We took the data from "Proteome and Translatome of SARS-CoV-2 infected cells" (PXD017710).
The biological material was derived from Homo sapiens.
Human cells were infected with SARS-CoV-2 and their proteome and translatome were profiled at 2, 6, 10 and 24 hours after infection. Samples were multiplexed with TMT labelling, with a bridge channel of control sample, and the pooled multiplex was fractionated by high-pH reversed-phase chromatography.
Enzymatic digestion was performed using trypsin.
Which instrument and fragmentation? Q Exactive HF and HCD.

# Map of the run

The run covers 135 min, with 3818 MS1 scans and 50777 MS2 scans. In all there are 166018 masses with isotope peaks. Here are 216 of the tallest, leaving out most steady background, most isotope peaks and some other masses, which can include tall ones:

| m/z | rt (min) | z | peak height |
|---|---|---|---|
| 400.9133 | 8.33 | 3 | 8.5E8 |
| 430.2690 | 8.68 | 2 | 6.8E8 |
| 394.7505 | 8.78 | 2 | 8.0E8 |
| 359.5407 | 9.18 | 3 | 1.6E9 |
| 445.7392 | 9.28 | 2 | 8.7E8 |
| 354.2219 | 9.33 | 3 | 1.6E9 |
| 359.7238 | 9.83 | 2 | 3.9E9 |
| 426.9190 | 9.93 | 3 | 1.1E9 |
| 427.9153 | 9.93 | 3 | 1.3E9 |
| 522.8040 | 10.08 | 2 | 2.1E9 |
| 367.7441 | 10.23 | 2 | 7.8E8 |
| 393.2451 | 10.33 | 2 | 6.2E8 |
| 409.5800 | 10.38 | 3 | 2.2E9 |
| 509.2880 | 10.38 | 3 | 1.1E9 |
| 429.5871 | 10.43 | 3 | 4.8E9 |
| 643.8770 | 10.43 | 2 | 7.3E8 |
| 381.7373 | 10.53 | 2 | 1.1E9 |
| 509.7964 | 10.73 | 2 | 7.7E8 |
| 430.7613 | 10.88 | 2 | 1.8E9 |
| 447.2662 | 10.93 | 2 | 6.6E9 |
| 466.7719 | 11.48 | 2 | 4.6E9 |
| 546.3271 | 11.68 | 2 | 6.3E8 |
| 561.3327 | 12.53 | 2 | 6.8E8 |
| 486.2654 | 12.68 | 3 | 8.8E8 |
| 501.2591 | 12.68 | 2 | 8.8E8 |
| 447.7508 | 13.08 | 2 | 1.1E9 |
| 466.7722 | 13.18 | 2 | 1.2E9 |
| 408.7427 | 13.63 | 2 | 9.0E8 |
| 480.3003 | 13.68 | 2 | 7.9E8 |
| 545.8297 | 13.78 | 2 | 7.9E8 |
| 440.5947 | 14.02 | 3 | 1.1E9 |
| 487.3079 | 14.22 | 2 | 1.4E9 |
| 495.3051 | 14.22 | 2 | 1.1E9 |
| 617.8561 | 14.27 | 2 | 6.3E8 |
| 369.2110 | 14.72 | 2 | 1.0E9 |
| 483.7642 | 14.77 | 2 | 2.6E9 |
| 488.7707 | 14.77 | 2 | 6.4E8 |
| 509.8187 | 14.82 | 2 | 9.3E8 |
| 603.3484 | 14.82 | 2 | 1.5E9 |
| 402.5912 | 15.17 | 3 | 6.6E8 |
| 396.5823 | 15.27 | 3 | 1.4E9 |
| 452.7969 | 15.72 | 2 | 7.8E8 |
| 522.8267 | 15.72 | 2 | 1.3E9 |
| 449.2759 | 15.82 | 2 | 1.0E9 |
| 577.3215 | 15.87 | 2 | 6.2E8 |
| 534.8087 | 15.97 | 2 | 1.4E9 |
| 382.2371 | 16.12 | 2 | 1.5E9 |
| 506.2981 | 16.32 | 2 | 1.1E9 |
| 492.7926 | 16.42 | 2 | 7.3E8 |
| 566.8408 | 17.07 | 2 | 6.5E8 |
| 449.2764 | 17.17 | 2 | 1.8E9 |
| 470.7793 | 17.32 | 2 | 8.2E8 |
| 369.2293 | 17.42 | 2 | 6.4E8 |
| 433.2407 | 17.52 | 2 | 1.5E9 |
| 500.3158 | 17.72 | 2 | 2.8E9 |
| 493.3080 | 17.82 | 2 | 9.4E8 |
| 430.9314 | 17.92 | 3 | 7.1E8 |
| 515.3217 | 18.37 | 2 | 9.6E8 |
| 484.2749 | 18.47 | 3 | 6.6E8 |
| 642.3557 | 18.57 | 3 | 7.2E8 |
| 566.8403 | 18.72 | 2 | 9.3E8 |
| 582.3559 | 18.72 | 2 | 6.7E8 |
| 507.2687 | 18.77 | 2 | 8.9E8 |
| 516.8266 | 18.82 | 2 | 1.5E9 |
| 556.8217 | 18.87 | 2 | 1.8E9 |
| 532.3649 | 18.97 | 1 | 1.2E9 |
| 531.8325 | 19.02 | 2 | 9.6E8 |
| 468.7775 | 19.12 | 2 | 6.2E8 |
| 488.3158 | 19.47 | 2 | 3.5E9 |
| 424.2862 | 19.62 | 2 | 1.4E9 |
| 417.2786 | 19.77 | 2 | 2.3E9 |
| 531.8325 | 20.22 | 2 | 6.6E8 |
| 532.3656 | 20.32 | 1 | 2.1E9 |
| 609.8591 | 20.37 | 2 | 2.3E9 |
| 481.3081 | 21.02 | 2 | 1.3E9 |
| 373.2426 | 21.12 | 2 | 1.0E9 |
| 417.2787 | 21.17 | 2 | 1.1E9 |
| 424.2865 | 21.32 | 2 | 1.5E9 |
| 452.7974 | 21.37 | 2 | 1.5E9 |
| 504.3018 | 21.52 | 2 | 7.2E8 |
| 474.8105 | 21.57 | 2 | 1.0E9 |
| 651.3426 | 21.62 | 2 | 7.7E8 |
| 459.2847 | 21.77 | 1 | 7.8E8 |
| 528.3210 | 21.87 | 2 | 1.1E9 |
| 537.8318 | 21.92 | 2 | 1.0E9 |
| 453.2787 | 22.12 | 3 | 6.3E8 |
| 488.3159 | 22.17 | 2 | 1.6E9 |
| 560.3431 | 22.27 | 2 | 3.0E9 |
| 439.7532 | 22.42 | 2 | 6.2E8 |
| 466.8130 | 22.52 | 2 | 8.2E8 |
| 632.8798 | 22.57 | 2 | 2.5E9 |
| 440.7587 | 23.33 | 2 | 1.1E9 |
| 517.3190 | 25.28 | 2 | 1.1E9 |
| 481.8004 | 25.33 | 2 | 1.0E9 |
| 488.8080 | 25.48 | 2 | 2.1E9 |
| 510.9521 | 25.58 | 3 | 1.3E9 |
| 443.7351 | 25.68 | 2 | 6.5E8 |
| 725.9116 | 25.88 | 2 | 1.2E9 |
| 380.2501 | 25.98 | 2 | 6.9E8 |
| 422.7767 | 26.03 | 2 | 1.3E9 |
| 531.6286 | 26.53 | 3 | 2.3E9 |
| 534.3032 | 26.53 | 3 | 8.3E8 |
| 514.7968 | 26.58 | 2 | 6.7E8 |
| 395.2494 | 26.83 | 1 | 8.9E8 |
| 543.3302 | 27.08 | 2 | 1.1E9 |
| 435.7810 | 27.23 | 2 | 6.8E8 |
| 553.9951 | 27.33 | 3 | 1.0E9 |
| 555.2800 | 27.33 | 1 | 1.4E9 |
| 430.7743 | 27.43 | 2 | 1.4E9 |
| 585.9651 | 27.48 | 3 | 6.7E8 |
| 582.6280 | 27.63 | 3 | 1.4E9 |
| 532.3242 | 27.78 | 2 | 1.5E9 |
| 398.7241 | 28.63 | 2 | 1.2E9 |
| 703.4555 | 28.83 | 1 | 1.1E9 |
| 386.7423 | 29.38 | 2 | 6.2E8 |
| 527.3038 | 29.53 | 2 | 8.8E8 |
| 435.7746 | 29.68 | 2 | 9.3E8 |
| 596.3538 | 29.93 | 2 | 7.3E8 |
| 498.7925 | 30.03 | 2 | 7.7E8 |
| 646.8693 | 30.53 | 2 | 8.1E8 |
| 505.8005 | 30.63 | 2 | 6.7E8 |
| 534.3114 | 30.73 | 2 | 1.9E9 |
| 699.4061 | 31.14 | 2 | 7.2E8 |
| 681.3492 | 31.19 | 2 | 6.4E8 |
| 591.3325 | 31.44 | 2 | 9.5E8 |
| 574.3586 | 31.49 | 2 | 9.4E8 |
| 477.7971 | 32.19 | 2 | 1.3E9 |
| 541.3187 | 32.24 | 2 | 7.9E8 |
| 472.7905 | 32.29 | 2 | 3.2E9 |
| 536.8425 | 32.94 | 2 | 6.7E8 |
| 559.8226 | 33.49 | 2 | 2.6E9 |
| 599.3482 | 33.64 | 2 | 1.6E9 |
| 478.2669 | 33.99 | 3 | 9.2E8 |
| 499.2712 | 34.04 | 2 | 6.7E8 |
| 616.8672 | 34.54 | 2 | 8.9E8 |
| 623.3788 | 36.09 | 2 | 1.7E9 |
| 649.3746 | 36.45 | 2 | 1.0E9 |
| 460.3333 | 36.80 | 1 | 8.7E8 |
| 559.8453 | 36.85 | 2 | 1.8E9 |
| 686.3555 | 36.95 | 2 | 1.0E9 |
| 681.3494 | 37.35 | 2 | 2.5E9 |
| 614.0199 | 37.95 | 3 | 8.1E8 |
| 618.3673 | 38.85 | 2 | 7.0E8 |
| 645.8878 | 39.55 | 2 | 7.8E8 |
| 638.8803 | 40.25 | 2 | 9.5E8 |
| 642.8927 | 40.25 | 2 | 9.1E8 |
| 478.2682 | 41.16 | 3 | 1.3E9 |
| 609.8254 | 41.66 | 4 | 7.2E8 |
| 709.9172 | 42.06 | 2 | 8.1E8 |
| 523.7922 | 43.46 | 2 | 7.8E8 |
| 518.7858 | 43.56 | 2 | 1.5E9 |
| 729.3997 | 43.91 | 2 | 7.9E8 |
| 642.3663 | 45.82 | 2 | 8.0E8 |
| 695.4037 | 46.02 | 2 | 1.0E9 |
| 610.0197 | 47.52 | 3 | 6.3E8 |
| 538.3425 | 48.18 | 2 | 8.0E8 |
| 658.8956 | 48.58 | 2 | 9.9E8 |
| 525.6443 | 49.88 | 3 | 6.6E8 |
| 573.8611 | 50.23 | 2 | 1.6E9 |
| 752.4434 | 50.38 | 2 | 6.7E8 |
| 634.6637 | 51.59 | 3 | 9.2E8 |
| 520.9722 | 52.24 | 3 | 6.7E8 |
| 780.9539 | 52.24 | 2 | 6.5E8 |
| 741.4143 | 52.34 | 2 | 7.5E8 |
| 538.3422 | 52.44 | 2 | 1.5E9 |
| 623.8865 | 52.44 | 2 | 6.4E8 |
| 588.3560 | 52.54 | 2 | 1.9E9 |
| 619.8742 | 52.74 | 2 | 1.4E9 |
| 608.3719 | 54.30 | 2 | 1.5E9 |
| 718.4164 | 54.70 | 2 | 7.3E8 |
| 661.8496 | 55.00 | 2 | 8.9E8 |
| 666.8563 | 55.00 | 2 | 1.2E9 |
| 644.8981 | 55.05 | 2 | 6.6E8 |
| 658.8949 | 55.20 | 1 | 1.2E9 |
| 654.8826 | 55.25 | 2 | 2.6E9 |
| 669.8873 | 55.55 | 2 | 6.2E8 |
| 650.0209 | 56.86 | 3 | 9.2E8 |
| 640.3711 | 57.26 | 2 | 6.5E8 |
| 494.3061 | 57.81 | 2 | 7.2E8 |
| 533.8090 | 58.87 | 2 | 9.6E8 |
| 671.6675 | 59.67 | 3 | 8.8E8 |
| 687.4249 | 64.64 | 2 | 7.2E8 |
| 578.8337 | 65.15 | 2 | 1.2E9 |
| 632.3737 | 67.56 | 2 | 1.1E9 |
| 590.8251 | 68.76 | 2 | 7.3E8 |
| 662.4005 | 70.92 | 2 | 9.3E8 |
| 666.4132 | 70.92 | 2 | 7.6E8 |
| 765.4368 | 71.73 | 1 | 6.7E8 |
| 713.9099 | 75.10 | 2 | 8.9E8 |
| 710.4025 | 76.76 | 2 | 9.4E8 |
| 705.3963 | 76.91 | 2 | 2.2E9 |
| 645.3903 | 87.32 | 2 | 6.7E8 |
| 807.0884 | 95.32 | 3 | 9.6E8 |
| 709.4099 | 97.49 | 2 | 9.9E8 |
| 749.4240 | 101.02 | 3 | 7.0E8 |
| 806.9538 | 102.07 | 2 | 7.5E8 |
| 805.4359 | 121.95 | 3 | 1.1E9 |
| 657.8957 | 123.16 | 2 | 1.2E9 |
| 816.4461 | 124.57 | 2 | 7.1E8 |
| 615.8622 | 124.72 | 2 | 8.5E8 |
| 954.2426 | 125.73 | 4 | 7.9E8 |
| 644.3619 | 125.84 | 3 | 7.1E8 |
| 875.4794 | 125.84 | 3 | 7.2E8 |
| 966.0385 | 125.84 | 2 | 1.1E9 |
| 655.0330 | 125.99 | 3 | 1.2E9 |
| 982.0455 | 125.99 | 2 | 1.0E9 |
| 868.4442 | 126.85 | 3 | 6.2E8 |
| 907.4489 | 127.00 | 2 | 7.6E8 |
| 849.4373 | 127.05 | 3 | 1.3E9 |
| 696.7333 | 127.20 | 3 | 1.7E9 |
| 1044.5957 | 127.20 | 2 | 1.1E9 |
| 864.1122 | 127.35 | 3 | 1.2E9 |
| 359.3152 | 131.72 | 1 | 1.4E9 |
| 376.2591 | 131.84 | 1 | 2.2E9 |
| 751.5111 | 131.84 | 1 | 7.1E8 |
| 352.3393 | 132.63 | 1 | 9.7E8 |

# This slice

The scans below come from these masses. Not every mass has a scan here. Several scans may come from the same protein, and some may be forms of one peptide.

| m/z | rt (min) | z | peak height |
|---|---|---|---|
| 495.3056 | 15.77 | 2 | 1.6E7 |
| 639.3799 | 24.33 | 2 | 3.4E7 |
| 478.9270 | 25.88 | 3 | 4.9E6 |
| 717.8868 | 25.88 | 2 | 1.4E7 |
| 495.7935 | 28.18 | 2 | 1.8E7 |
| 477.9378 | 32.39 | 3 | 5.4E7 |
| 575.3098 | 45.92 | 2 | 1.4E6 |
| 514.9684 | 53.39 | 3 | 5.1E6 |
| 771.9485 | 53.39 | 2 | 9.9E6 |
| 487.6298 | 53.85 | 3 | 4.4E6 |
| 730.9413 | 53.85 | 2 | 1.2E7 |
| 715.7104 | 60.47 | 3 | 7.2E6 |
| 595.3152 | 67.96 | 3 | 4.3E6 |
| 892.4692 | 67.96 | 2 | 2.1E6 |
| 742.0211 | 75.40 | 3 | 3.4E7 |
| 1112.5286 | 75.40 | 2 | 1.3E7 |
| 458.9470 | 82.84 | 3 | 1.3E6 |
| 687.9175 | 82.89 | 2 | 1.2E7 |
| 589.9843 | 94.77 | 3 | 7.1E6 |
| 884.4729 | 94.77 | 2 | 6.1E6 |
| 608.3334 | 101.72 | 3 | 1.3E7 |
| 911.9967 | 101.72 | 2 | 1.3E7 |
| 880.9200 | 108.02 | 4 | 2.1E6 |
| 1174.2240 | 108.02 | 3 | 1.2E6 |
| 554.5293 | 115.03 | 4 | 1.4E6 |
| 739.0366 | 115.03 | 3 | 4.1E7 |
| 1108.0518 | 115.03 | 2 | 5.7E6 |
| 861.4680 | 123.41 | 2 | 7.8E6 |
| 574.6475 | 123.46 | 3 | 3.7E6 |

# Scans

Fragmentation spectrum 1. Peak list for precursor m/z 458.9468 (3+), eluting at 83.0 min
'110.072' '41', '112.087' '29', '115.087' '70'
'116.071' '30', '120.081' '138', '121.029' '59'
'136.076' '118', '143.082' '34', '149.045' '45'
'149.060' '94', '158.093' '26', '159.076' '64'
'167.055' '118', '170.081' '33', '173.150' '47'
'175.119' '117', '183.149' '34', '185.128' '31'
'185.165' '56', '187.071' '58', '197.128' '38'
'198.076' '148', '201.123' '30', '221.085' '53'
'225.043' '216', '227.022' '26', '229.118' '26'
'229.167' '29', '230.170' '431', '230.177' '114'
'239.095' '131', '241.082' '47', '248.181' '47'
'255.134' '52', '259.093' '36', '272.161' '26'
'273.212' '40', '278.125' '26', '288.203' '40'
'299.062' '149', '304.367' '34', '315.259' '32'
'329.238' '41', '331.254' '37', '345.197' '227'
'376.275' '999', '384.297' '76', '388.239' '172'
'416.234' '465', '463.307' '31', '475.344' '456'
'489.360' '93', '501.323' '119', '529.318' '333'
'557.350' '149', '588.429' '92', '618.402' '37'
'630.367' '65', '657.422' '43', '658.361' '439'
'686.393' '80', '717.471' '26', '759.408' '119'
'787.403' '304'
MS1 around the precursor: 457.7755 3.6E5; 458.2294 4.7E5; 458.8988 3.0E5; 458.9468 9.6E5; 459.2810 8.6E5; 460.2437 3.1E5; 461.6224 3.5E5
Putative IDs: {"[+229.1629]-DAIEELVK[+229.1629]": 0.99}
Source protein: Double-strand break repair protein MRE11 (MRE11, P49959)
Explained peaks:
376.275,y1+
475.344,y2+
588.429,y3+
717.471,y4+
345.197,b1+
416.234,b2+
529.318,b3+
658.361,b4+
787.403,b5+
388.239,a2+
501.323,a3+
630.367,a4+
759.408,a5+
185.128,int. AI
241.082,int. EE-H2O
259.093,int. EE
230.170,whole tag

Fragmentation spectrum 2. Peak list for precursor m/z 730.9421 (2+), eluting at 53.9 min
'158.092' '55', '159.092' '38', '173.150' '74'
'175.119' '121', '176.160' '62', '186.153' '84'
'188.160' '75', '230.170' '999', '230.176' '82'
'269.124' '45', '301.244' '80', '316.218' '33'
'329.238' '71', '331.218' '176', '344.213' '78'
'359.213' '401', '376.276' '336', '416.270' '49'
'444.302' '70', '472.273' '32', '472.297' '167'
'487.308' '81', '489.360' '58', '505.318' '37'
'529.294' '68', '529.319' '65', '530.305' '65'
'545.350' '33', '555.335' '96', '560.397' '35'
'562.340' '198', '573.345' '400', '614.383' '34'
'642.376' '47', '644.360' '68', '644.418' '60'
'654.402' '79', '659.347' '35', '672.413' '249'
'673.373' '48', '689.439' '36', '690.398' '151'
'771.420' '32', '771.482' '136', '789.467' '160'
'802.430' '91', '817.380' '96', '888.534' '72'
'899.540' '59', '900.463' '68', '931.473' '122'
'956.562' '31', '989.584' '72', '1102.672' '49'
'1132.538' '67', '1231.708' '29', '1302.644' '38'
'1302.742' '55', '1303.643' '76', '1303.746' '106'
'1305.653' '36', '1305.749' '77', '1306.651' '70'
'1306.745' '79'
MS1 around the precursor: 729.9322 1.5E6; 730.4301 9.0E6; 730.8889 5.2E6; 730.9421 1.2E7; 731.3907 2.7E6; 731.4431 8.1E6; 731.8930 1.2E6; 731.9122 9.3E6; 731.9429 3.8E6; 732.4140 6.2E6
Putative IDs: {"[+229.1629]-ELTVVQGEK[+229.1629]": 0.99}
Source protein: Epidermal growth factor receptor kinase substrate 8-like protein 3 (EPS8L3, Q8TE67)
Explained peaks:
376.276,y1+
505.318,y2+
562.340,y3+
690.398,y4+
789.467,y5+
888.534,y6+
989.584,y7+
1102.672,y8+
359.213,b1+
472.297,b2+
573.345,b3+
672.413,b4+
771.482,b5+
899.540,b6+
956.562,b7+
487.308,y2-H2O+
673.373,y4-NH3+
555.335,b3-H2O+
654.402,b4-H2O+
331.218,a1+
444.302,a2+
545.350,a3+
644.418,a4+
230.170,whole tag
Another precursor seems to contribute: [+229.1629]-NQGIEEALK[+229.1629] [z=2] - b2+ 472.273, y2+ 489.360, b3+ 529.294, y3+ 560.397, b4+ 642.376, y4+ 689.439, b5+ 771.420, b6+ 900.463

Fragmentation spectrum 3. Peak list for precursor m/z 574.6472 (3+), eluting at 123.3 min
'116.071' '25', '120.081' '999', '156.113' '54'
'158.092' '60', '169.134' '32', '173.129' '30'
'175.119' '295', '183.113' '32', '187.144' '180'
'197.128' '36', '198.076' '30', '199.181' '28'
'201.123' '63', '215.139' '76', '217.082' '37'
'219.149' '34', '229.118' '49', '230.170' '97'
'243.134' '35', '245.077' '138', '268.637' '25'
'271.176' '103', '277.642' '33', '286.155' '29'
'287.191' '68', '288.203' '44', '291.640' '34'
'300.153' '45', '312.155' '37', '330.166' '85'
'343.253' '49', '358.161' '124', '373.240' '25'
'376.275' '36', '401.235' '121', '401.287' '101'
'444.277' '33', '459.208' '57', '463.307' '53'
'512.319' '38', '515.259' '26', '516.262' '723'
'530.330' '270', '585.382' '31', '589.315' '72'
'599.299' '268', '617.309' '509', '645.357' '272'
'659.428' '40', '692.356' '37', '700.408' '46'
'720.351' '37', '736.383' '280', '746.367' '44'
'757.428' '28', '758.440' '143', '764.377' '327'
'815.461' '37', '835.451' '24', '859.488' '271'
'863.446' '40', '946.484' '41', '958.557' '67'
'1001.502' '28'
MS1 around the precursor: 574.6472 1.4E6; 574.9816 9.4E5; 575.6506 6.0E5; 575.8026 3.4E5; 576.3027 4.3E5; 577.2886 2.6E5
Putative IDs: {"[+229.1629]-GNDTFVTLDEILR": 0.99}
Source protein: Double-strand break repair protein MRE11 (MRE11, P49959)
Explained peaks:
175.119,y1+
288.203,y2+
401.287,y3+
530.330,y4+
645.357,y5+
758.440,y6+
859.488,y7+
958.557,y8+
287.191,b1+
401.235,b2+
516.262,b3+
617.309,b4+
764.377,b5+
863.446,b6+
158.092,y1-NH3+
271.176,y2-NH3+
512.319,y4-H2O+
599.299,b4-H2O+
746.367,b5-H2O+
946.484,b7-H2O+
373.240,a2+
589.315,a4+
736.383,a5+
835.451,a6+
173.129,int. VT-CO
183.113,int. VT-H2O
187.144,int. TL-CO
197.128,int. TL-H2O
201.123,int. VT
215.139,int. TL
217.082,int. DT
229.118,int. LD
243.134,int. EI
245.077,int. DE
312.155,int. TLD-H2O
330.166,int. TLD
358.161,int. LDE
459.208,int. TLDE
120.081,immonium F
230.170,whole tag

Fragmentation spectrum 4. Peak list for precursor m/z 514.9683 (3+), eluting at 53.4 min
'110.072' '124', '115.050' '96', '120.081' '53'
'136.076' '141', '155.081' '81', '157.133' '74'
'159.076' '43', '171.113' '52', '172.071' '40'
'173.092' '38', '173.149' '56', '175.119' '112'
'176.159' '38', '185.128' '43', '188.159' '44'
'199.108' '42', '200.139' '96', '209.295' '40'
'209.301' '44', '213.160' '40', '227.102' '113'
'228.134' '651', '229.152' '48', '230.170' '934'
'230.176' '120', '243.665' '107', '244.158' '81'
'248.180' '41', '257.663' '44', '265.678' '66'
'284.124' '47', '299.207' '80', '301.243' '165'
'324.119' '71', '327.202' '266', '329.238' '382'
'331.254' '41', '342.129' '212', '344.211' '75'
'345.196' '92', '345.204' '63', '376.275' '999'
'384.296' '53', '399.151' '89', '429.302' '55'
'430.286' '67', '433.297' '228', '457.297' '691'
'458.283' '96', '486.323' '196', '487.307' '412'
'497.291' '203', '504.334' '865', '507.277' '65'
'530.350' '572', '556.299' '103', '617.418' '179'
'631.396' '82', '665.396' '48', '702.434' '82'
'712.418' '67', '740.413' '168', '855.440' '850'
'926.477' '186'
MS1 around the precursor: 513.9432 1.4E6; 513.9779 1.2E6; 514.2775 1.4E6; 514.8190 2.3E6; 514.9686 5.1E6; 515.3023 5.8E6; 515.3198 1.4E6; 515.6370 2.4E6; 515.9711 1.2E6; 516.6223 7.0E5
Putative IDs: {"[+229.1629]-VQGPEDALQK[+229.1629]": 0.99}
Source protein: Epidermal growth factor receptor kinase substrate 8-like protein 3 (EPS8L3, Q8TE67)
Explained peaks:
376.275,y1+
504.334,y2+
617.418,y3+
329.238,b1+
457.297,b2+
740.413,b5+
855.440,b6+
926.477,b7+
487.307,y2-NH3+
244.158,y2-NH3++
497.291,b3-NH3+
301.243,a1+
429.302,a2+
486.323,a3+
712.418,a5+
155.081,int. GP
157.133,int. AL-CO
185.128,int. AL
199.108,int. PE-CO
227.102,int. PE
284.124,int. GPE
324.119,int. PED-H2O
342.129,int. PED
399.151,int. GPED
230.170,whole tag

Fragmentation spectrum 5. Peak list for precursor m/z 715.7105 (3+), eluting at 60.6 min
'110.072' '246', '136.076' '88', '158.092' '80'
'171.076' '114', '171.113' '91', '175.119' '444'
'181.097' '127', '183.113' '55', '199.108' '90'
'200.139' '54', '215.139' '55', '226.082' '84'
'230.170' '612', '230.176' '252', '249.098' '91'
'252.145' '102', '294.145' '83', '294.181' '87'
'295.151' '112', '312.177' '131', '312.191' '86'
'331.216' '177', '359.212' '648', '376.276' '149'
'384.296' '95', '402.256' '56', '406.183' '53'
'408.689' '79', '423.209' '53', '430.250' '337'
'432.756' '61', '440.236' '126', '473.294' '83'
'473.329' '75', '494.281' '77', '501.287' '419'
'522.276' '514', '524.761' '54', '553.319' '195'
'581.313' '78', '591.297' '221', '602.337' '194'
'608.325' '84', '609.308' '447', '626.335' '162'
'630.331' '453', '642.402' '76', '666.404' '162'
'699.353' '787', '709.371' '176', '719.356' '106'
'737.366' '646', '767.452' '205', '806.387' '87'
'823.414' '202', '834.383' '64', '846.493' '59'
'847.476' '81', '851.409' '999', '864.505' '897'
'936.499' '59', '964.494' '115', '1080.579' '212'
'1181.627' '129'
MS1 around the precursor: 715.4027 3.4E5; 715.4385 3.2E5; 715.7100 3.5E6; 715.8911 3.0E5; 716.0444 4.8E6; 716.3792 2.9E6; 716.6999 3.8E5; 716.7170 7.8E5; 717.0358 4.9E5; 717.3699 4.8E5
Putative IDs: {"[+229.1629]-EYSQNLTSEPTLLQHR": 0.99}
Source protein: Epidermal growth factor receptor kinase substrate 8-like protein 3 (EPS8L3, Q8TE67)
Explained peaks:
175.119,y1+
312.177,y2+
440.236,y3+
553.319,y4+
666.404,y5+
767.452,y6+
864.505,y7+
432.756,y7++
1080.579,y9+
1181.627,y10+
359.212,b1+
522.276,b2+
609.308,b3+
737.366,b4+
851.409,b5+
964.494,b6+
158.092,y1-NH3+
295.151,y2-NH3+
423.209,y3-NH3+
846.493,y7-H2O+
847.476,y7-NH3+
591.297,b3-H2O+
719.356,b4-H2O+
834.383,b5-NH3+
331.216,a1+
494.281,a2+
581.313,a3+
709.371,a4+
823.414,a5+
936.499,a6+
171.113,int. PT-CO
181.097,int. PT-H2O
199.108,int. PT
215.139,int. LT
294.181,int. PTL-H2O
312.191,int. PTL
110.072,immonium H
136.076,immonium Y
230.170,whole tag

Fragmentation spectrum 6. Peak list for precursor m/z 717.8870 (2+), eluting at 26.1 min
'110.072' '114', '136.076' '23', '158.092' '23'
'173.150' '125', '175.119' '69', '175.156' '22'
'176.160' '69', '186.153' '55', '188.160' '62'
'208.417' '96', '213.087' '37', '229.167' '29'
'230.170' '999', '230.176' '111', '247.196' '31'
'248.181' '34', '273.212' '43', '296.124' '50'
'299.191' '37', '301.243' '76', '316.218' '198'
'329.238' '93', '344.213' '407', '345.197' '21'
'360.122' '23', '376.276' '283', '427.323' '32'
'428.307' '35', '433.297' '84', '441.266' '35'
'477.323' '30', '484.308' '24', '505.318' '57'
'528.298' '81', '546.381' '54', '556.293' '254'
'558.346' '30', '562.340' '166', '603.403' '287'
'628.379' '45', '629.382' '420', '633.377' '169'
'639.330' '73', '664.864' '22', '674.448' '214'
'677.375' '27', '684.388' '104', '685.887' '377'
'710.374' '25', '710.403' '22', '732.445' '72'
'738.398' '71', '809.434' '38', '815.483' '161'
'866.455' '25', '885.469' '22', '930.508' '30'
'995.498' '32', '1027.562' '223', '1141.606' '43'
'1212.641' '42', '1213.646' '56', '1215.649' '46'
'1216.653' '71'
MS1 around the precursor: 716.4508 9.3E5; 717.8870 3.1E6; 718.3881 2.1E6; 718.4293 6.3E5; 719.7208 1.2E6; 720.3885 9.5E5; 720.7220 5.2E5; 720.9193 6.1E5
Putative IDs: {"[+229.1629]-NPDM[+15.9949]VAGEK[+229.1629]": 0.99}
Source protein: Eukaryotic translation initiation factor 2 subunit 2 (EIF2S2, P20042)
Explained peaks:
376.276,y1+
505.318,y2+
562.340,y3+
633.377,y4+
732.445,y5+
344.213,b1+
441.266,b2+
556.293,b3+
815.483,y6-CH4SO+
930.508,y7-CH4SO+
1027.562,y8-CH4SO+
639.330,b4-CH4SO+
738.398,b5-CH4SO+
809.434,b6-CH4SO+
866.455,b7-CH4SO+
995.498,b8-CH4SO+
316.218,a1+
528.298,a3+
685.887,precursor-CH4SO++
360.122,int. PDM[+15.9949]
230.170,whole tag

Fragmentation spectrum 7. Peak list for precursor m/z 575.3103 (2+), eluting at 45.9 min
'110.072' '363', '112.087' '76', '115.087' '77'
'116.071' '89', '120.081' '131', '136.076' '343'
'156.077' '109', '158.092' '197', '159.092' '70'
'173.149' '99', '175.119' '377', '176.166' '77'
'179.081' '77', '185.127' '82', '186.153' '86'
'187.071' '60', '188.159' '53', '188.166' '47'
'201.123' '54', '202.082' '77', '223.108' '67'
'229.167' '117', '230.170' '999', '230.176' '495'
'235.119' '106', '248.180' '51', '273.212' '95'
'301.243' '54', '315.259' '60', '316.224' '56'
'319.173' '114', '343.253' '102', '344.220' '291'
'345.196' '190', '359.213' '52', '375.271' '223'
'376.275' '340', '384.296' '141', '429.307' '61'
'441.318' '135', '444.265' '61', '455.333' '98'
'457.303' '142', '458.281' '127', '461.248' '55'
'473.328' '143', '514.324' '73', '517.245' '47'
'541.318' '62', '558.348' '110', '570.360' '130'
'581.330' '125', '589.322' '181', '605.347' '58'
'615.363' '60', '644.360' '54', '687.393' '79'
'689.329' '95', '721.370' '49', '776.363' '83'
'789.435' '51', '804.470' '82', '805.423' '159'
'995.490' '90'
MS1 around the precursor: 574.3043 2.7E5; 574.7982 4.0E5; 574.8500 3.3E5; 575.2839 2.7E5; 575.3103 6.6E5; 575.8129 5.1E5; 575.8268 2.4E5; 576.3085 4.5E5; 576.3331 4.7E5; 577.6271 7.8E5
Putative IDs: {"[+229.1629]-DLMLSGER": 0.98}
Source protein: Breast cancer type 1 susceptibility protein (BRCA1, P38398)
Explained peaks:
175.119,y1+
805.423,y7+
345.196,b1+
458.281,b2+
589.322,b3+
789.435,b5+
158.092,y1-NH3+
112.087,immonium R-NH3
230.170,whole tag

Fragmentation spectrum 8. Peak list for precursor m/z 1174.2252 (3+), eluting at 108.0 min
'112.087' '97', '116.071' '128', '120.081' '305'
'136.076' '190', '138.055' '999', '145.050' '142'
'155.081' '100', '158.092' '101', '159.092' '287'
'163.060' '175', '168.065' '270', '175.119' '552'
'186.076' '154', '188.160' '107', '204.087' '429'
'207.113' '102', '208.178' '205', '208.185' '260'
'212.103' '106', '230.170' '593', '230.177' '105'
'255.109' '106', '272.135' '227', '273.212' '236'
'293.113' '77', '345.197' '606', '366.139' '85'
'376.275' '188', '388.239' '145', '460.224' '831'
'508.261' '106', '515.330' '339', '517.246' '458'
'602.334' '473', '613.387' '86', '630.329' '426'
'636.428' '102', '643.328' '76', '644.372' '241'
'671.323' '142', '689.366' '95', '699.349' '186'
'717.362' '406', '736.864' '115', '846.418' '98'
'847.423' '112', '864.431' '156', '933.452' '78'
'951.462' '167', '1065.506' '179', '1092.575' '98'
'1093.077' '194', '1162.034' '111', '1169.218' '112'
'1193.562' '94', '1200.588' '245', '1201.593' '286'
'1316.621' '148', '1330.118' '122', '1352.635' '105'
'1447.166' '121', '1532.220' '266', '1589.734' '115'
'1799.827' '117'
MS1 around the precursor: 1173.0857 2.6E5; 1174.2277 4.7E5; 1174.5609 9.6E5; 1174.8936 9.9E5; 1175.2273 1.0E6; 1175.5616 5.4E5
Putative IDs: {"[+229.1629]-DDGISFSNQTGPAWAGSERDYTYEELLNR": 0.90}
Source protein: Eukaryotic translation initiation factor 2 subunit 2 (EIF2S2, P20042)
Explained peaks:
175.119,y1+
515.330,y4+
644.372,y5+
1200.588,y9+
345.197,b1+
460.224,b2+
517.246,b3+
630.329,b4+
717.362,b5+
864.431,b6+
951.462,b7+
1065.506,b8+
1193.562,b9+
158.092,y1-NH3+
272.135,y2-NH3+
699.349,b5-H2O+
846.418,b6-H2O+
933.452,b7-H2O+
602.334,a4+
689.366,a5+
155.081,int. GP
293.113,int. YE
112.087,immonium R-NH3
120.081,immonium F
136.076,immonium Y
159.092,immonium W
230.170,whole tag
1201.593,y9+ isotope

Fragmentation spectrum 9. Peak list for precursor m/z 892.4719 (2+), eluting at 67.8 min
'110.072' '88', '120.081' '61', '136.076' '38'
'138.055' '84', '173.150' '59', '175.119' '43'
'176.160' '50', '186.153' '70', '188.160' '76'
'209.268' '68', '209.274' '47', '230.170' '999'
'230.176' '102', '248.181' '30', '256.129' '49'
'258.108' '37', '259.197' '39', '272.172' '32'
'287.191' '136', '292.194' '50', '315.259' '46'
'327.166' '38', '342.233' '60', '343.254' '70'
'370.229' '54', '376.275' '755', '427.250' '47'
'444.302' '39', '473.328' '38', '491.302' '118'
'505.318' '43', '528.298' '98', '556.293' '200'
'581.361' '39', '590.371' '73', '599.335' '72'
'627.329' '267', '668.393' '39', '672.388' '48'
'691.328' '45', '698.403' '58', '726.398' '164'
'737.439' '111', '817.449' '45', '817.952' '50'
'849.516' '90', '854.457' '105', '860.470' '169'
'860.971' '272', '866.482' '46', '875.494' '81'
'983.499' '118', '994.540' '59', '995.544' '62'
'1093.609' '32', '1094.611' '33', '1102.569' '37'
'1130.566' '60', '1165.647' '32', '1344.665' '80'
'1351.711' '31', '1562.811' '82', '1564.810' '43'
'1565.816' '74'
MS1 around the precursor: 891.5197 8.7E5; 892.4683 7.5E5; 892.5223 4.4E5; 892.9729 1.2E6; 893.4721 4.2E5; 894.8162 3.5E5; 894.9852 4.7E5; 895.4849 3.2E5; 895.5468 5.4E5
Putative IDs: {"[+229.1629]-GM[+15.9949]GEAVQEFVDK[+229.1629]": 0.99}
Source protein: Double-strand break repair protein MRE11 (MRE11, P49959)
Explained peaks:
376.275,y1+
491.302,y2+
590.371,y3+
737.439,y4+
866.482,y5+
994.540,y6+
1093.609,y7+
287.191,b1+
691.328,b5+
370.229,b2-CH4SO+
427.250,b3-CH4SO+
556.293,b4-CH4SO+
627.329,b5-CH4SO+
726.398,b6-CH4SO+
854.457,b7-CH4SO+
983.499,b8-CH4SO+
1130.566,b9-CH4SO+
1344.665,b11-CH4SO+
259.197,a1+
860.470,precursor-CH4SO++
258.108,int. GEA
120.081,immonium F
230.170,whole tag
860.971,precursor-CH4SO++ isotope
995.544,y6+ isotope
1094.611,y7+ isotope

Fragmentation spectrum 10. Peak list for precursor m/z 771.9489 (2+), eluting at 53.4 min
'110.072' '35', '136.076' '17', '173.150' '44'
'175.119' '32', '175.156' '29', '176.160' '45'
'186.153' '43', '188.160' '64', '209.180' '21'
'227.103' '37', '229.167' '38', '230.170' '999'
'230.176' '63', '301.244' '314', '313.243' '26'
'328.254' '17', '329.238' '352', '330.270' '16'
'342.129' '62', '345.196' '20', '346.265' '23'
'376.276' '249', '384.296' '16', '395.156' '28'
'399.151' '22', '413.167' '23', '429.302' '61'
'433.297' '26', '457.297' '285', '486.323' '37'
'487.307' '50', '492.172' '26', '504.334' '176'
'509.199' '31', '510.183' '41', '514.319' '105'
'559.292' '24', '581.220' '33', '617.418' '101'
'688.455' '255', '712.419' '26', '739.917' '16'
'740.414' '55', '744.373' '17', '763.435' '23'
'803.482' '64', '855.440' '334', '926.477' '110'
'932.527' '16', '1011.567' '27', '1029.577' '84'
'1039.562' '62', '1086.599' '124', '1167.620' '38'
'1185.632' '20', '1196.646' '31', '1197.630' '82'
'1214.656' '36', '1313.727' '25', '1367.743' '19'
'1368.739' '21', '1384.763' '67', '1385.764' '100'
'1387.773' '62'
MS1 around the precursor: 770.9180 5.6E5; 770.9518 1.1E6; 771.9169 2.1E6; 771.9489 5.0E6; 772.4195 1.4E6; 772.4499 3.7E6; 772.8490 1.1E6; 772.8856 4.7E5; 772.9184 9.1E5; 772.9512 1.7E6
Same neutral mass as scan 4, at another charge and at about the same time. Recurring here: that scan's b1+, b2+, b5+, b6+, b7+, y1+, y2+ and y3+.
Putative IDs: {"[+229.1629]-VQGPEDALQK[+229.1629]": 0.99}
Source protein: Epidermal growth factor receptor kinase substrate 8-like protein 3 (EPS8L3, Q8TE67)
Explained peaks:
376.276,y1+
504.334,y2+
617.418,y3+
688.455,y4+
803.482,y5+
932.527,y6+
1029.577,y7+
1086.599,y8+
1214.656,y9+
329.238,b1+
457.297,b2+
514.319,b3+
740.414,b5+
855.440,b6+
926.477,b7+
1039.562,b8+
1167.620,b9+
487.307,y2-NH3+
1011.567,y7-H2O+
1196.646,y9-H2O+
1197.630,y9-NH3+
301.244,a1+
429.302,a2+
486.323,a3+
712.419,a5+
763.435,precursor-NH3++
227.103,int. PE
342.129,int. PED
399.151,int. GPED
413.167,int. PEDA
230.170,whole tag

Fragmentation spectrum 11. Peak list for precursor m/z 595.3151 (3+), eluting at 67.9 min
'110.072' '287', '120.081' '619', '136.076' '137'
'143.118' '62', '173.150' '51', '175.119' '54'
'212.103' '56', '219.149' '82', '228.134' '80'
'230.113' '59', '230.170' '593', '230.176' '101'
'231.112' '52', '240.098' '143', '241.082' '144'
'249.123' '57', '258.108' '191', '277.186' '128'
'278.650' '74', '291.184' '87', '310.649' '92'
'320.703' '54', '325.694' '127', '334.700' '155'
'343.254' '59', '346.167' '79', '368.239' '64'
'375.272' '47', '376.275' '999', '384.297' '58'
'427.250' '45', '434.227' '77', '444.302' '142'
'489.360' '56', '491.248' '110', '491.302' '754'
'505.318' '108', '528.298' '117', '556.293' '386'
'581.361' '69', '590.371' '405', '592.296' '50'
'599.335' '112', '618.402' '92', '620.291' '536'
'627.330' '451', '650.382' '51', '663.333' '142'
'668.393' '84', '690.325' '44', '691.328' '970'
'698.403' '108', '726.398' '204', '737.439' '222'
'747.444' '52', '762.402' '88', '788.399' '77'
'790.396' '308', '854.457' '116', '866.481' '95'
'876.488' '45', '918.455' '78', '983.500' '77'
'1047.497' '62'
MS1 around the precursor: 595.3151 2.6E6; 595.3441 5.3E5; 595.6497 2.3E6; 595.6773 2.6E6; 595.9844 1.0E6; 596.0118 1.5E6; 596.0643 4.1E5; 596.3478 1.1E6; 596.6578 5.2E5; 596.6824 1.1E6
The same neutral mass as scan 9, in a different charge state and at about the same time. Shared peaks include that scan's b5+, y1+, y2+, y3+, y4+ and y5+.
Putative IDs: {"[+229.1629]-GM[+15.9949]GEAVQEFVDK[+229.1629]": 0.99}
Source protein: Double-strand break repair protein MRE11 (MRE11, P49959)
Explained peaks:
376.275,y1+
491.302,y2+
590.371,y3+
737.439,y4+
866.481,y5+
434.227,b2+
491.248,b3+
620.291,b4+
691.328,b5+
790.396,b6+
918.455,b7+
1047.497,b8+
427.250,b3-CH4SO+
556.293,b4-CH4SO+
627.330,b5-CH4SO+
726.398,b6-CH4SO+
854.457,b7-CH4SO+
983.500,b8-CH4SO+
592.296,a4+
663.333,a5+
762.402,a6+
228.134,int. VQ
230.113,int. QE-CO
240.098,int. QE-H2O
258.108,int. QE
120.081,immonium F
230.170,whole tag
Another precursor seems to contribute: [+229.1629]-LTHSLQEELEK[+229.1629] [z=3] - b2+ 444.302, y2+ 505.318, b3+ 581.361, y3+ 618.402, b4+ 668.393, y4+ 747.444, y5+ 876.488

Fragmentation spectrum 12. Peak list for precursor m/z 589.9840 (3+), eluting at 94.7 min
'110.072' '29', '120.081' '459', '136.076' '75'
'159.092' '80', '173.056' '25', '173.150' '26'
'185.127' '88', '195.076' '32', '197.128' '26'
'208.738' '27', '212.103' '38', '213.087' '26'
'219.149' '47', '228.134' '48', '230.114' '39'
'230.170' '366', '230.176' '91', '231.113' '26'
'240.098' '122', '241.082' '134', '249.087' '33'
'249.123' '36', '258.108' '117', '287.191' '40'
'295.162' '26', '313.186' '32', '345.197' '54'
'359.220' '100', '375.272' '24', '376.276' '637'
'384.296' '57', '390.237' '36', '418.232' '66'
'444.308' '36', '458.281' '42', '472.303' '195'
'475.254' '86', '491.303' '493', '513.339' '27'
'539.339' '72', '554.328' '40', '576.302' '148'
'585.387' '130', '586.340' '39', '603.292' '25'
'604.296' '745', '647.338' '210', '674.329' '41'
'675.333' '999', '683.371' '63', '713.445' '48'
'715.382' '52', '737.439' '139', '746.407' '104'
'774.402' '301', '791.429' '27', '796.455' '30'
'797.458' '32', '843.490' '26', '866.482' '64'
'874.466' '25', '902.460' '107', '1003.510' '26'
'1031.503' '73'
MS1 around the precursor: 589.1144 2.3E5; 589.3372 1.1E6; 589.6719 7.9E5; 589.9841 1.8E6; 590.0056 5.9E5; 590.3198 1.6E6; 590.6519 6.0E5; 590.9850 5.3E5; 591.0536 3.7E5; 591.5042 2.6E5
Against scan 11, this peptide measures about 15.99 Da lighter. The peaks in common include that scan's y1+, y2+, y4+ and y5+. Shifted by that mass: scan 11's b2+ to 418.232, b3+ to 475.254, b4+ to 604.296, b5+ to 675.333, b6+ to 774.402.
Putative IDs: {"[+229.1629]-GMGEAVQEFVDK[+229.1629]": 0.99}
Source protein: Double-strand break repair protein MRE11 (MRE11, P49959)
Explained peaks:
376.276,y1+
491.303,y2+
737.439,y4+
866.482,y5+
287.191,b1+
418.232,b2+
475.254,b3+
604.296,b4+
675.333,b5+
774.402,b6+
902.460,b7+
1031.503,b8+
390.237,a2+
576.302,a4+
647.338,a5+
746.407,a6+
874.466,a7+
1003.510,a8+
228.134,int. VQ
230.114,int. QE-CO
240.098,int. QE-H2O
258.108,int. QE
120.081,immonium F
230.170,whole tag

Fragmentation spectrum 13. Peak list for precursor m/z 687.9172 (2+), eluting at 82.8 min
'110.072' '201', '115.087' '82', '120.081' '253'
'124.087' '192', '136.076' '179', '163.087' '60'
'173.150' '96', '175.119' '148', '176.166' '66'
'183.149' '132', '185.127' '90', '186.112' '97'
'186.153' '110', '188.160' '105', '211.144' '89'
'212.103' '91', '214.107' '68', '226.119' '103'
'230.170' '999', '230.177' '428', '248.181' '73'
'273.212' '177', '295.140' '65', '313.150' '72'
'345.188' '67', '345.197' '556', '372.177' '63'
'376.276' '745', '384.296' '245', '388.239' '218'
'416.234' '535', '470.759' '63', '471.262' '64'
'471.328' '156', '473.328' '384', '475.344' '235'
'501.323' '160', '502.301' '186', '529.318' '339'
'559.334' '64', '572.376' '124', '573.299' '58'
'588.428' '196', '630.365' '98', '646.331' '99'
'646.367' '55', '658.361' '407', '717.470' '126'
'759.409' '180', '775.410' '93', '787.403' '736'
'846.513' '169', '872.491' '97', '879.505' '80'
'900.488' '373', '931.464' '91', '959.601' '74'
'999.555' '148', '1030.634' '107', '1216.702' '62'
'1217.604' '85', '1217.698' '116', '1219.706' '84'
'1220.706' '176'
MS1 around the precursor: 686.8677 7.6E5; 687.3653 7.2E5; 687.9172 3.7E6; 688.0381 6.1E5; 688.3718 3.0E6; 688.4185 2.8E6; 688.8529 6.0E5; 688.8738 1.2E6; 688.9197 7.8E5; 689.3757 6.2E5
The same neutral mass as scan 1, at another charge and at about the same time. Shared peaks include scan 1's b2+, b3+, b4+, b5+, y1+, y2+, y3+ and y4+.
Putative IDs: {"[+229.1629]-DAIEELVK[+229.1629]": 0.99}
Source protein: Double-strand break repair protein MRE11 (MRE11, P49959)
Explained peaks:
376.276,y1+
475.344,y2+
588.428,y3+
717.470,y4+
846.513,y5+
959.601,y6+
1030.634,y7+
345.197,b1+
416.234,b2+
529.318,b3+
658.361,b4+
787.403,b5+
900.488,b6+
999.555,b7+
388.239,a2+
501.323,a3+
630.365,a4+
759.409,a5+
872.491,a6+
185.127,int. AI
372.177,int. IEE
230.170,whole tag

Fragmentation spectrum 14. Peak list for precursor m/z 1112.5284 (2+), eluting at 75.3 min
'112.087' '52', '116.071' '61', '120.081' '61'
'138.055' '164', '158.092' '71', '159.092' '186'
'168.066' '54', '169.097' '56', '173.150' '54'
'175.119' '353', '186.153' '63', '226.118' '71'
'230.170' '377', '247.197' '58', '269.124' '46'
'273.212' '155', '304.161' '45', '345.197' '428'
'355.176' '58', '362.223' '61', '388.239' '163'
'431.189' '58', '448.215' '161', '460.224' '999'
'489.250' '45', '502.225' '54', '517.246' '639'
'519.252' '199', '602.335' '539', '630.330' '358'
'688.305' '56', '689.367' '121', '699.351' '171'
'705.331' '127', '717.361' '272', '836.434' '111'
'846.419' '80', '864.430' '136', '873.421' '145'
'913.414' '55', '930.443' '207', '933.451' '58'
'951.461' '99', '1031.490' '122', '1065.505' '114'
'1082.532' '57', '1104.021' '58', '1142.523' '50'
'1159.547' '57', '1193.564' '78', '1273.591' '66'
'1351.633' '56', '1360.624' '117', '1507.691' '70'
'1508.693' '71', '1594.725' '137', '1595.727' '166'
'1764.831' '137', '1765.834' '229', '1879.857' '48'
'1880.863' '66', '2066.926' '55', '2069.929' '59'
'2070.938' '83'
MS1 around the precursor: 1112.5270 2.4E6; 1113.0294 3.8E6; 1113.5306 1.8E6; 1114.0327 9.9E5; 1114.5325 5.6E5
Against scan 8, this peptide measures about 1296.61 Da lighter. Shared peaks include scan 8's b3+, b4+, b5+, b6+, b7+, b8+, b9+ and y1+.
Putative IDs: {"[+229.1629]-DDGISFSNQTGPAWAGSER": 0.99}
Source protein: Eukaryotic translation initiation factor 2 subunit 2 (EIF2S2, P20042)
Explained peaks:
175.119,y1+
304.161,y2+
448.215,y4+
519.252,y5+
705.331,y6+
873.421,y8+
930.443,y9+
1031.490,y10+
1159.547,y11+
1273.591,y12+
1360.624,y13+
1507.691,y14+
1594.725,y15+
1764.831,y17+
1879.857,y18+
345.197,b1+
460.224,b2+
517.246,b3+
630.330,b4+
717.361,b5+
864.430,b6+
951.461,b7+
1065.505,b8+
1193.564,b9+
1351.633,b11+
158.092,y1-NH3+
431.189,y4-NH3+
502.225,y5-NH3+
688.305,y6-NH3+
913.414,y9-NH3+
1142.523,y11-NH3+
699.351,b5-H2O+
846.419,b6-H2O+
933.451,b7-H2O+
489.250,a3+
602.335,a4+
689.367,a5+
836.434,a6+
1104.021,precursor-NH3++
169.097,int. PA
226.118,int. GPA
355.176,int. PAW
112.087,immonium R-NH3
120.081,immonium F
159.092,immonium W
230.170,whole tag
1508.693,y14+ isotope
1595.727,y15+ isotope
1765.834,y17+ isotope
1880.863,y18+ isotope

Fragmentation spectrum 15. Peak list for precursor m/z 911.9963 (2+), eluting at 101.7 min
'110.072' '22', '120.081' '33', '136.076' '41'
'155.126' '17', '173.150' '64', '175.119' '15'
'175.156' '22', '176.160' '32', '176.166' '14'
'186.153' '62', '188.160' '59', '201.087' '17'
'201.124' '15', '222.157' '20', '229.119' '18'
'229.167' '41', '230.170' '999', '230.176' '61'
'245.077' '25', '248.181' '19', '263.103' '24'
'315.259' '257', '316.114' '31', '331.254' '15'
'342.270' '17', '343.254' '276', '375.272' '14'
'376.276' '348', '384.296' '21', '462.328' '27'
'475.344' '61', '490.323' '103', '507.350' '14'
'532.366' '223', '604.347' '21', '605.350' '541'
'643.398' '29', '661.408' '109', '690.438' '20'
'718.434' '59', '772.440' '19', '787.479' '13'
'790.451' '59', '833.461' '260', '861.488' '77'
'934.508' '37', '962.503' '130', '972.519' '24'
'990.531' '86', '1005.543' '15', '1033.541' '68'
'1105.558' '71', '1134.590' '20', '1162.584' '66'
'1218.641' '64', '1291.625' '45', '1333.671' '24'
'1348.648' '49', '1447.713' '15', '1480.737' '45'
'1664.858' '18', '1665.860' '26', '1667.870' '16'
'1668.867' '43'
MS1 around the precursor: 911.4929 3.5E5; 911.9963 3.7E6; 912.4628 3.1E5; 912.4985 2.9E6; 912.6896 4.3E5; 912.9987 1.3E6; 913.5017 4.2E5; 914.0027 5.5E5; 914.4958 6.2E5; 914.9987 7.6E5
Putative IDs: {"[+229.1629]-IFDIDEAEEGVK[+229.1629]": 0.99}
Source protein: Eukaryotic translation initiation factor 2 subunit 2 (EIF2S2, P20042)
Explained peaks:
376.276,y1+
475.344,y2+
532.366,y3+
661.408,y4+
790.451,y5+
861.488,y6+
990.531,y7+
1105.558,y8+
1218.641,y9+
1333.671,y10+
1480.737,y11+
343.254,b1+
490.323,b2+
605.350,b3+
718.434,b4+
833.461,b5+
962.503,b6+
1033.541,b7+
1162.584,b8+
1291.625,b9+
1348.648,b10+
1447.713,b11+
643.398,y4-H2O+
772.440,y5-H2O+
972.519,y7-H2O+
315.259,a1+
462.328,a2+
690.438,a4+
934.508,a6+
1005.543,a7+
1134.590,a8+
201.087,int. EA
201.124,int. DI-CO
229.119,int. DI
245.077,int. DE
263.103,int. FD
316.114,int. DEA
120.081,immonium F
230.170,whole tag

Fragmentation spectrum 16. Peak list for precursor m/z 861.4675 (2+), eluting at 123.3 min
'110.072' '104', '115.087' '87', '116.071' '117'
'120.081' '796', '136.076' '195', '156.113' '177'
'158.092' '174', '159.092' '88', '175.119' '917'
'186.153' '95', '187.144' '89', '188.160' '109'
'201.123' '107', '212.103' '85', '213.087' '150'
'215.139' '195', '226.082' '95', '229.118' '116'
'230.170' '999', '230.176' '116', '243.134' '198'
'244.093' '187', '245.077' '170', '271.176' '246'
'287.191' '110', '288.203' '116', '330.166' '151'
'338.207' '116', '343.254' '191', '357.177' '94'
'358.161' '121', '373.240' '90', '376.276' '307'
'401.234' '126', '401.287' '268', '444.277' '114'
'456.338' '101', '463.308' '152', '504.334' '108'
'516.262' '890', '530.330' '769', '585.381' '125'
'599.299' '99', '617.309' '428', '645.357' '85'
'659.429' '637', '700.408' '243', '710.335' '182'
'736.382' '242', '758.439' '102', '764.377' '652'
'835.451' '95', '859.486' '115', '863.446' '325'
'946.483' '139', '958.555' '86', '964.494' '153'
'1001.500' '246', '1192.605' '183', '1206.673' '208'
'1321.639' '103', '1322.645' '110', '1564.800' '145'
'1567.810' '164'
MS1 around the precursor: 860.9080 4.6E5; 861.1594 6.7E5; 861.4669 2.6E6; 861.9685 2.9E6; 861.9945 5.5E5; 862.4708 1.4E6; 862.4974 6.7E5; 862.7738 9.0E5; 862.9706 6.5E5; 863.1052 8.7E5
Same neutral mass as scan 3, in a different charge state and at about the same time. The peaks in common include scan 3's y1+, y2+, y3+, y4+, y5+, y6+, y7+ and y8+.
Putative IDs: {"[+229.1629]-GNDTFVTLDEILR": 0.99}
Source protein: Double-strand break repair protein MRE11 (MRE11, P49959)
Explained peaks:
175.119,y1+
288.203,y2+
401.287,y3+
530.330,y4+
645.357,y5+
758.439,y6+
859.486,y7+
958.555,y8+
1206.673,y10+
287.191,b1+
401.234,b2+
516.262,b3+
617.309,b4+
764.377,b5+
863.446,b6+
964.494,b7+
1192.605,b9+
1321.639,b10+
158.092,y1-NH3+
271.176,y2-NH3+
599.299,b4-H2O+
946.483,b7-H2O+
373.240,a2+
736.382,a5+
835.451,a6+
187.144,int. TL-CO
201.123,int. VT
215.139,int. TL
229.118,int. LD
243.134,int. EI
245.077,int. DE
330.166,int. TLD
358.161,int. LDE
120.081,immonium F
230.170,whole tag
1322.645,b10+ isotope

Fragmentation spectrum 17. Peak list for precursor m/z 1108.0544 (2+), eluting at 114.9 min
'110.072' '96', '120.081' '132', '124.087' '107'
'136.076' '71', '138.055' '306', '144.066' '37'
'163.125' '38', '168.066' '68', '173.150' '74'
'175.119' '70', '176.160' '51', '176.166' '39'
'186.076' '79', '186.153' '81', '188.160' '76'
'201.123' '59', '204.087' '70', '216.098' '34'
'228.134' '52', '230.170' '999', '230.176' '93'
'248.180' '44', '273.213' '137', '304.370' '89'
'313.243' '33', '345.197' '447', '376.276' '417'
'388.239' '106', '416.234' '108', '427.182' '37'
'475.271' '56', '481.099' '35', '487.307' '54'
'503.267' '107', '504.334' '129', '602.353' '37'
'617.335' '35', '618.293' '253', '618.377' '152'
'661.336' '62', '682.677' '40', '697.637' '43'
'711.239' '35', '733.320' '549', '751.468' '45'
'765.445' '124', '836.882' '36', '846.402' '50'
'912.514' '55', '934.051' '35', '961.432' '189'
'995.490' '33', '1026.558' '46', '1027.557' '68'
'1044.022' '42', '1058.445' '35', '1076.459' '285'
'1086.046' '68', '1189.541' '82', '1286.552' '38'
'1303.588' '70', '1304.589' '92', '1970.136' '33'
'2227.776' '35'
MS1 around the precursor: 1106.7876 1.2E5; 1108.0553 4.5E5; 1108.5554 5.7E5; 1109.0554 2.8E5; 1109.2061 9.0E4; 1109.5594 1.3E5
Putative IDs: {"[+229.1629]-DASDDLDDLNFFNQK[+229.1629]": 0.99}
Source protein: Eukaryotic translation initiation factor 2 subunit 2 (EIF2S2, P20042)
Explained peaks:
376.276,y1+
504.334,y2+
618.377,y3+
765.445,y4+
912.514,y5+
1026.558,y6+
345.197,b1+
416.234,b2+
503.267,b3+
618.293,b4+
733.320,b5+
846.402,b6+
961.432,b7+
1076.459,b8+
1189.541,b9+
1303.588,b10+
487.307,y2-NH3+
1058.445,b8-H2O+
1286.552,b10-NH3+
388.239,a2+
475.271,a3+
228.134,int. LN
120.081,immonium F
230.170,whole tag
1304.589,b10+ isotope

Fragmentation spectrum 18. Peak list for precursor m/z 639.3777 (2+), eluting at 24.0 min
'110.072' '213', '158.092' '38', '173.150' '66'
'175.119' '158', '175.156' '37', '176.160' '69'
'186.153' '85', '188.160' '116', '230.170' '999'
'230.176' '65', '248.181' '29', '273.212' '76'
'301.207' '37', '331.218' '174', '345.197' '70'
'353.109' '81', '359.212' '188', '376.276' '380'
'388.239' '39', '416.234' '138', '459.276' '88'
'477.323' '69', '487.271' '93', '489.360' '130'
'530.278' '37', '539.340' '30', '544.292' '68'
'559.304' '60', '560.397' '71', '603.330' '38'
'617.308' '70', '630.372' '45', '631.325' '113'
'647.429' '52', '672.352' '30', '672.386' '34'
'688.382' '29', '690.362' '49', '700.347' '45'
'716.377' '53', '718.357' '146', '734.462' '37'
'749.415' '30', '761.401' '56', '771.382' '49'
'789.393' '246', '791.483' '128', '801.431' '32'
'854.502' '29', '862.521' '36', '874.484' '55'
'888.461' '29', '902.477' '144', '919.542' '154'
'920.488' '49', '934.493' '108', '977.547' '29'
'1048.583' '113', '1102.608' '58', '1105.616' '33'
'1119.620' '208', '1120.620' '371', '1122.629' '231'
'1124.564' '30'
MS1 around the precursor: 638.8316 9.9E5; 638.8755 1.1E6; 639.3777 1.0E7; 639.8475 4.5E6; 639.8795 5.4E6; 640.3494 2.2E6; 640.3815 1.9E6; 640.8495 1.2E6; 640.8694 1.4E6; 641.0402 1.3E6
Putative IDs: {"[+229.1629]-EGAGSSALK[+229.1629]": 0.99}
Source protein: Spermatid perinuclear RNA-binding protein (STRBP, Q96SI9)
Explained peaks:
376.276,y1+
489.360,y2+
560.397,y3+
647.429,y4+
734.462,y5+
791.483,y6+
862.521,y7+
919.542,y8+
359.212,b1+
416.234,b2+
487.271,b3+
544.292,b4+
631.325,b5+
718.357,b6+
789.393,b7+
902.477,b8+
700.347,b6-H2O+
771.382,b7-H2O+
331.218,a1+
388.239,a2+
459.276,a3+
603.330,a5+
690.362,a6+
761.401,a7+
874.484,a8+
630.372,precursor-H2O++
230.170,whole tag
Another precursor seems to contribute: [+229.1629]-ASGNLETK[+229.1629] [z=2] - y2+ 477.323, b4+ 559.304, b5+ 672.386, b6+ 801.431, y7+ 977.547

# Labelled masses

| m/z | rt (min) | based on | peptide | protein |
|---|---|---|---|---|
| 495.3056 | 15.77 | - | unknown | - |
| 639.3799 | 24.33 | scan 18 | [+229.1629]-EGAGSSALK[+229.1629] | STRBP |
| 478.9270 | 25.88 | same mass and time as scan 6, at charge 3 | [+229.1629]-NPDM[+15.9949]VAGEK[+229.1629] | EIF2S2 |
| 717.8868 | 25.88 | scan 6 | [+229.1629]-NPDM[+15.9949]VAGEK[+229.1629] | EIF2S2 |
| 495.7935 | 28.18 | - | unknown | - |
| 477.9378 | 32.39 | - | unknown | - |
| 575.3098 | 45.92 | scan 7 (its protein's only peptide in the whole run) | [+229.1629]-DLMLSGER | BRCA1 (rests on one peptide) |
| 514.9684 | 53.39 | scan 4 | [+229.1629]-VQGPEDALQK[+229.1629] | EPS8L3 |
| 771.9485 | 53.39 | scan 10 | [+229.1629]-VQGPEDALQK[+229.1629] | EPS8L3 |
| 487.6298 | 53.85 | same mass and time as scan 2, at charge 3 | [+229.1629]-ELTVVQGEK[+229.1629] | EPS8L3 |
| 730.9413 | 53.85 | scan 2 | [+229.1629]-ELTVVQGEK[+229.1629] | EPS8L3 |
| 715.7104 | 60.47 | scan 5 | [+229.1629]-EYSQNLTSEPTLLQHR | EPS8L3 |
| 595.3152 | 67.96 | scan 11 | [+229.1629]-GM[+15.9949]GEAVQEFVDK[+229.1629] | MRE11 |
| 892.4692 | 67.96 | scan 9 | [+229.1629]-GM[+15.9949]GEAVQEFVDK[+229.1629] | MRE11 |
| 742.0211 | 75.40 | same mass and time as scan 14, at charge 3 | [+229.1629]-DDGISFSNQTGPAWAGSER | EIF2S2 |
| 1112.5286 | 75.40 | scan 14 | [+229.1629]-DDGISFSNQTGPAWAGSER | EIF2S2 |
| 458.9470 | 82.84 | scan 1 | [+229.1629]-DAIEELVK[+229.1629] | MRE11 |
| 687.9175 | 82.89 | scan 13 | [+229.1629]-DAIEELVK[+229.1629] | MRE11 |
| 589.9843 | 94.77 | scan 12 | [+229.1629]-GMGEAVQEFVDK[+229.1629] | MRE11 |
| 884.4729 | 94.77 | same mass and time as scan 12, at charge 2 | [+229.1629]-GMGEAVQEFVDK[+229.1629] | MRE11 |
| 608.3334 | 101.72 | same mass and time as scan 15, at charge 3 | [+229.1629]-IFDIDEAEEGVK[+229.1629] | EIF2S2 |
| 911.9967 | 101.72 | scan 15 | [+229.1629]-IFDIDEAEEGVK[+229.1629] | EIF2S2 |
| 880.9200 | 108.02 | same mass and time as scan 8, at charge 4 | [+229.1629]-DDGISFSNQTGPAWAGSERDYTYEELLNR | EIF2S2 |
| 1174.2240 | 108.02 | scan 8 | [+229.1629]-DDGISFSNQTGPAWAGSERDYTYEELLNR | EIF2S2 |
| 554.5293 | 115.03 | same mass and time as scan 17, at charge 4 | [+229.1629]-DASDDLDDLNFFNQK[+229.1629] | EIF2S2 |
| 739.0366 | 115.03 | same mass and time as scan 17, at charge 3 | [+229.1629]-DASDDLDDLNFFNQK[+229.1629] | EIF2S2 |
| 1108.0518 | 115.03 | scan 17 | [+229.1629]-DASDDLDDLNFFNQK[+229.1629] | EIF2S2 |
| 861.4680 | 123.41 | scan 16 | [+229.1629]-GNDTFVTLDEILR | MRE11 |
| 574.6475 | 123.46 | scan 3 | [+229.1629]-GNDTFVTLDEILR | MRE11 |

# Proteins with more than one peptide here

- Scans 1, 3, 9, 11, 12, 13 and 16: 3 peptides of Double-strand break repair protein MRE11 (MRE11, P49959). These scans cover residues 33-45, 453-464 and 468-475 of its 708 residues.
- Scans 2, 4, 5 and 10: 3 peptides of Epidermal growth factor receptor kinase substrate 8-like protein 3 (EPS8L3, Q8TE67). These scans cover residues 15-30, 44-53 and 468-476 of its 593 residues.
- Scans 6, 8, 14, 15 and 17: 5 peptides of Eukaryotic translation initiation factor 2 subunit 2 (EIF2S2, P20042). These scans cover residues 65-79, 88-99, 154-182 and 191-199 of its 333 residues.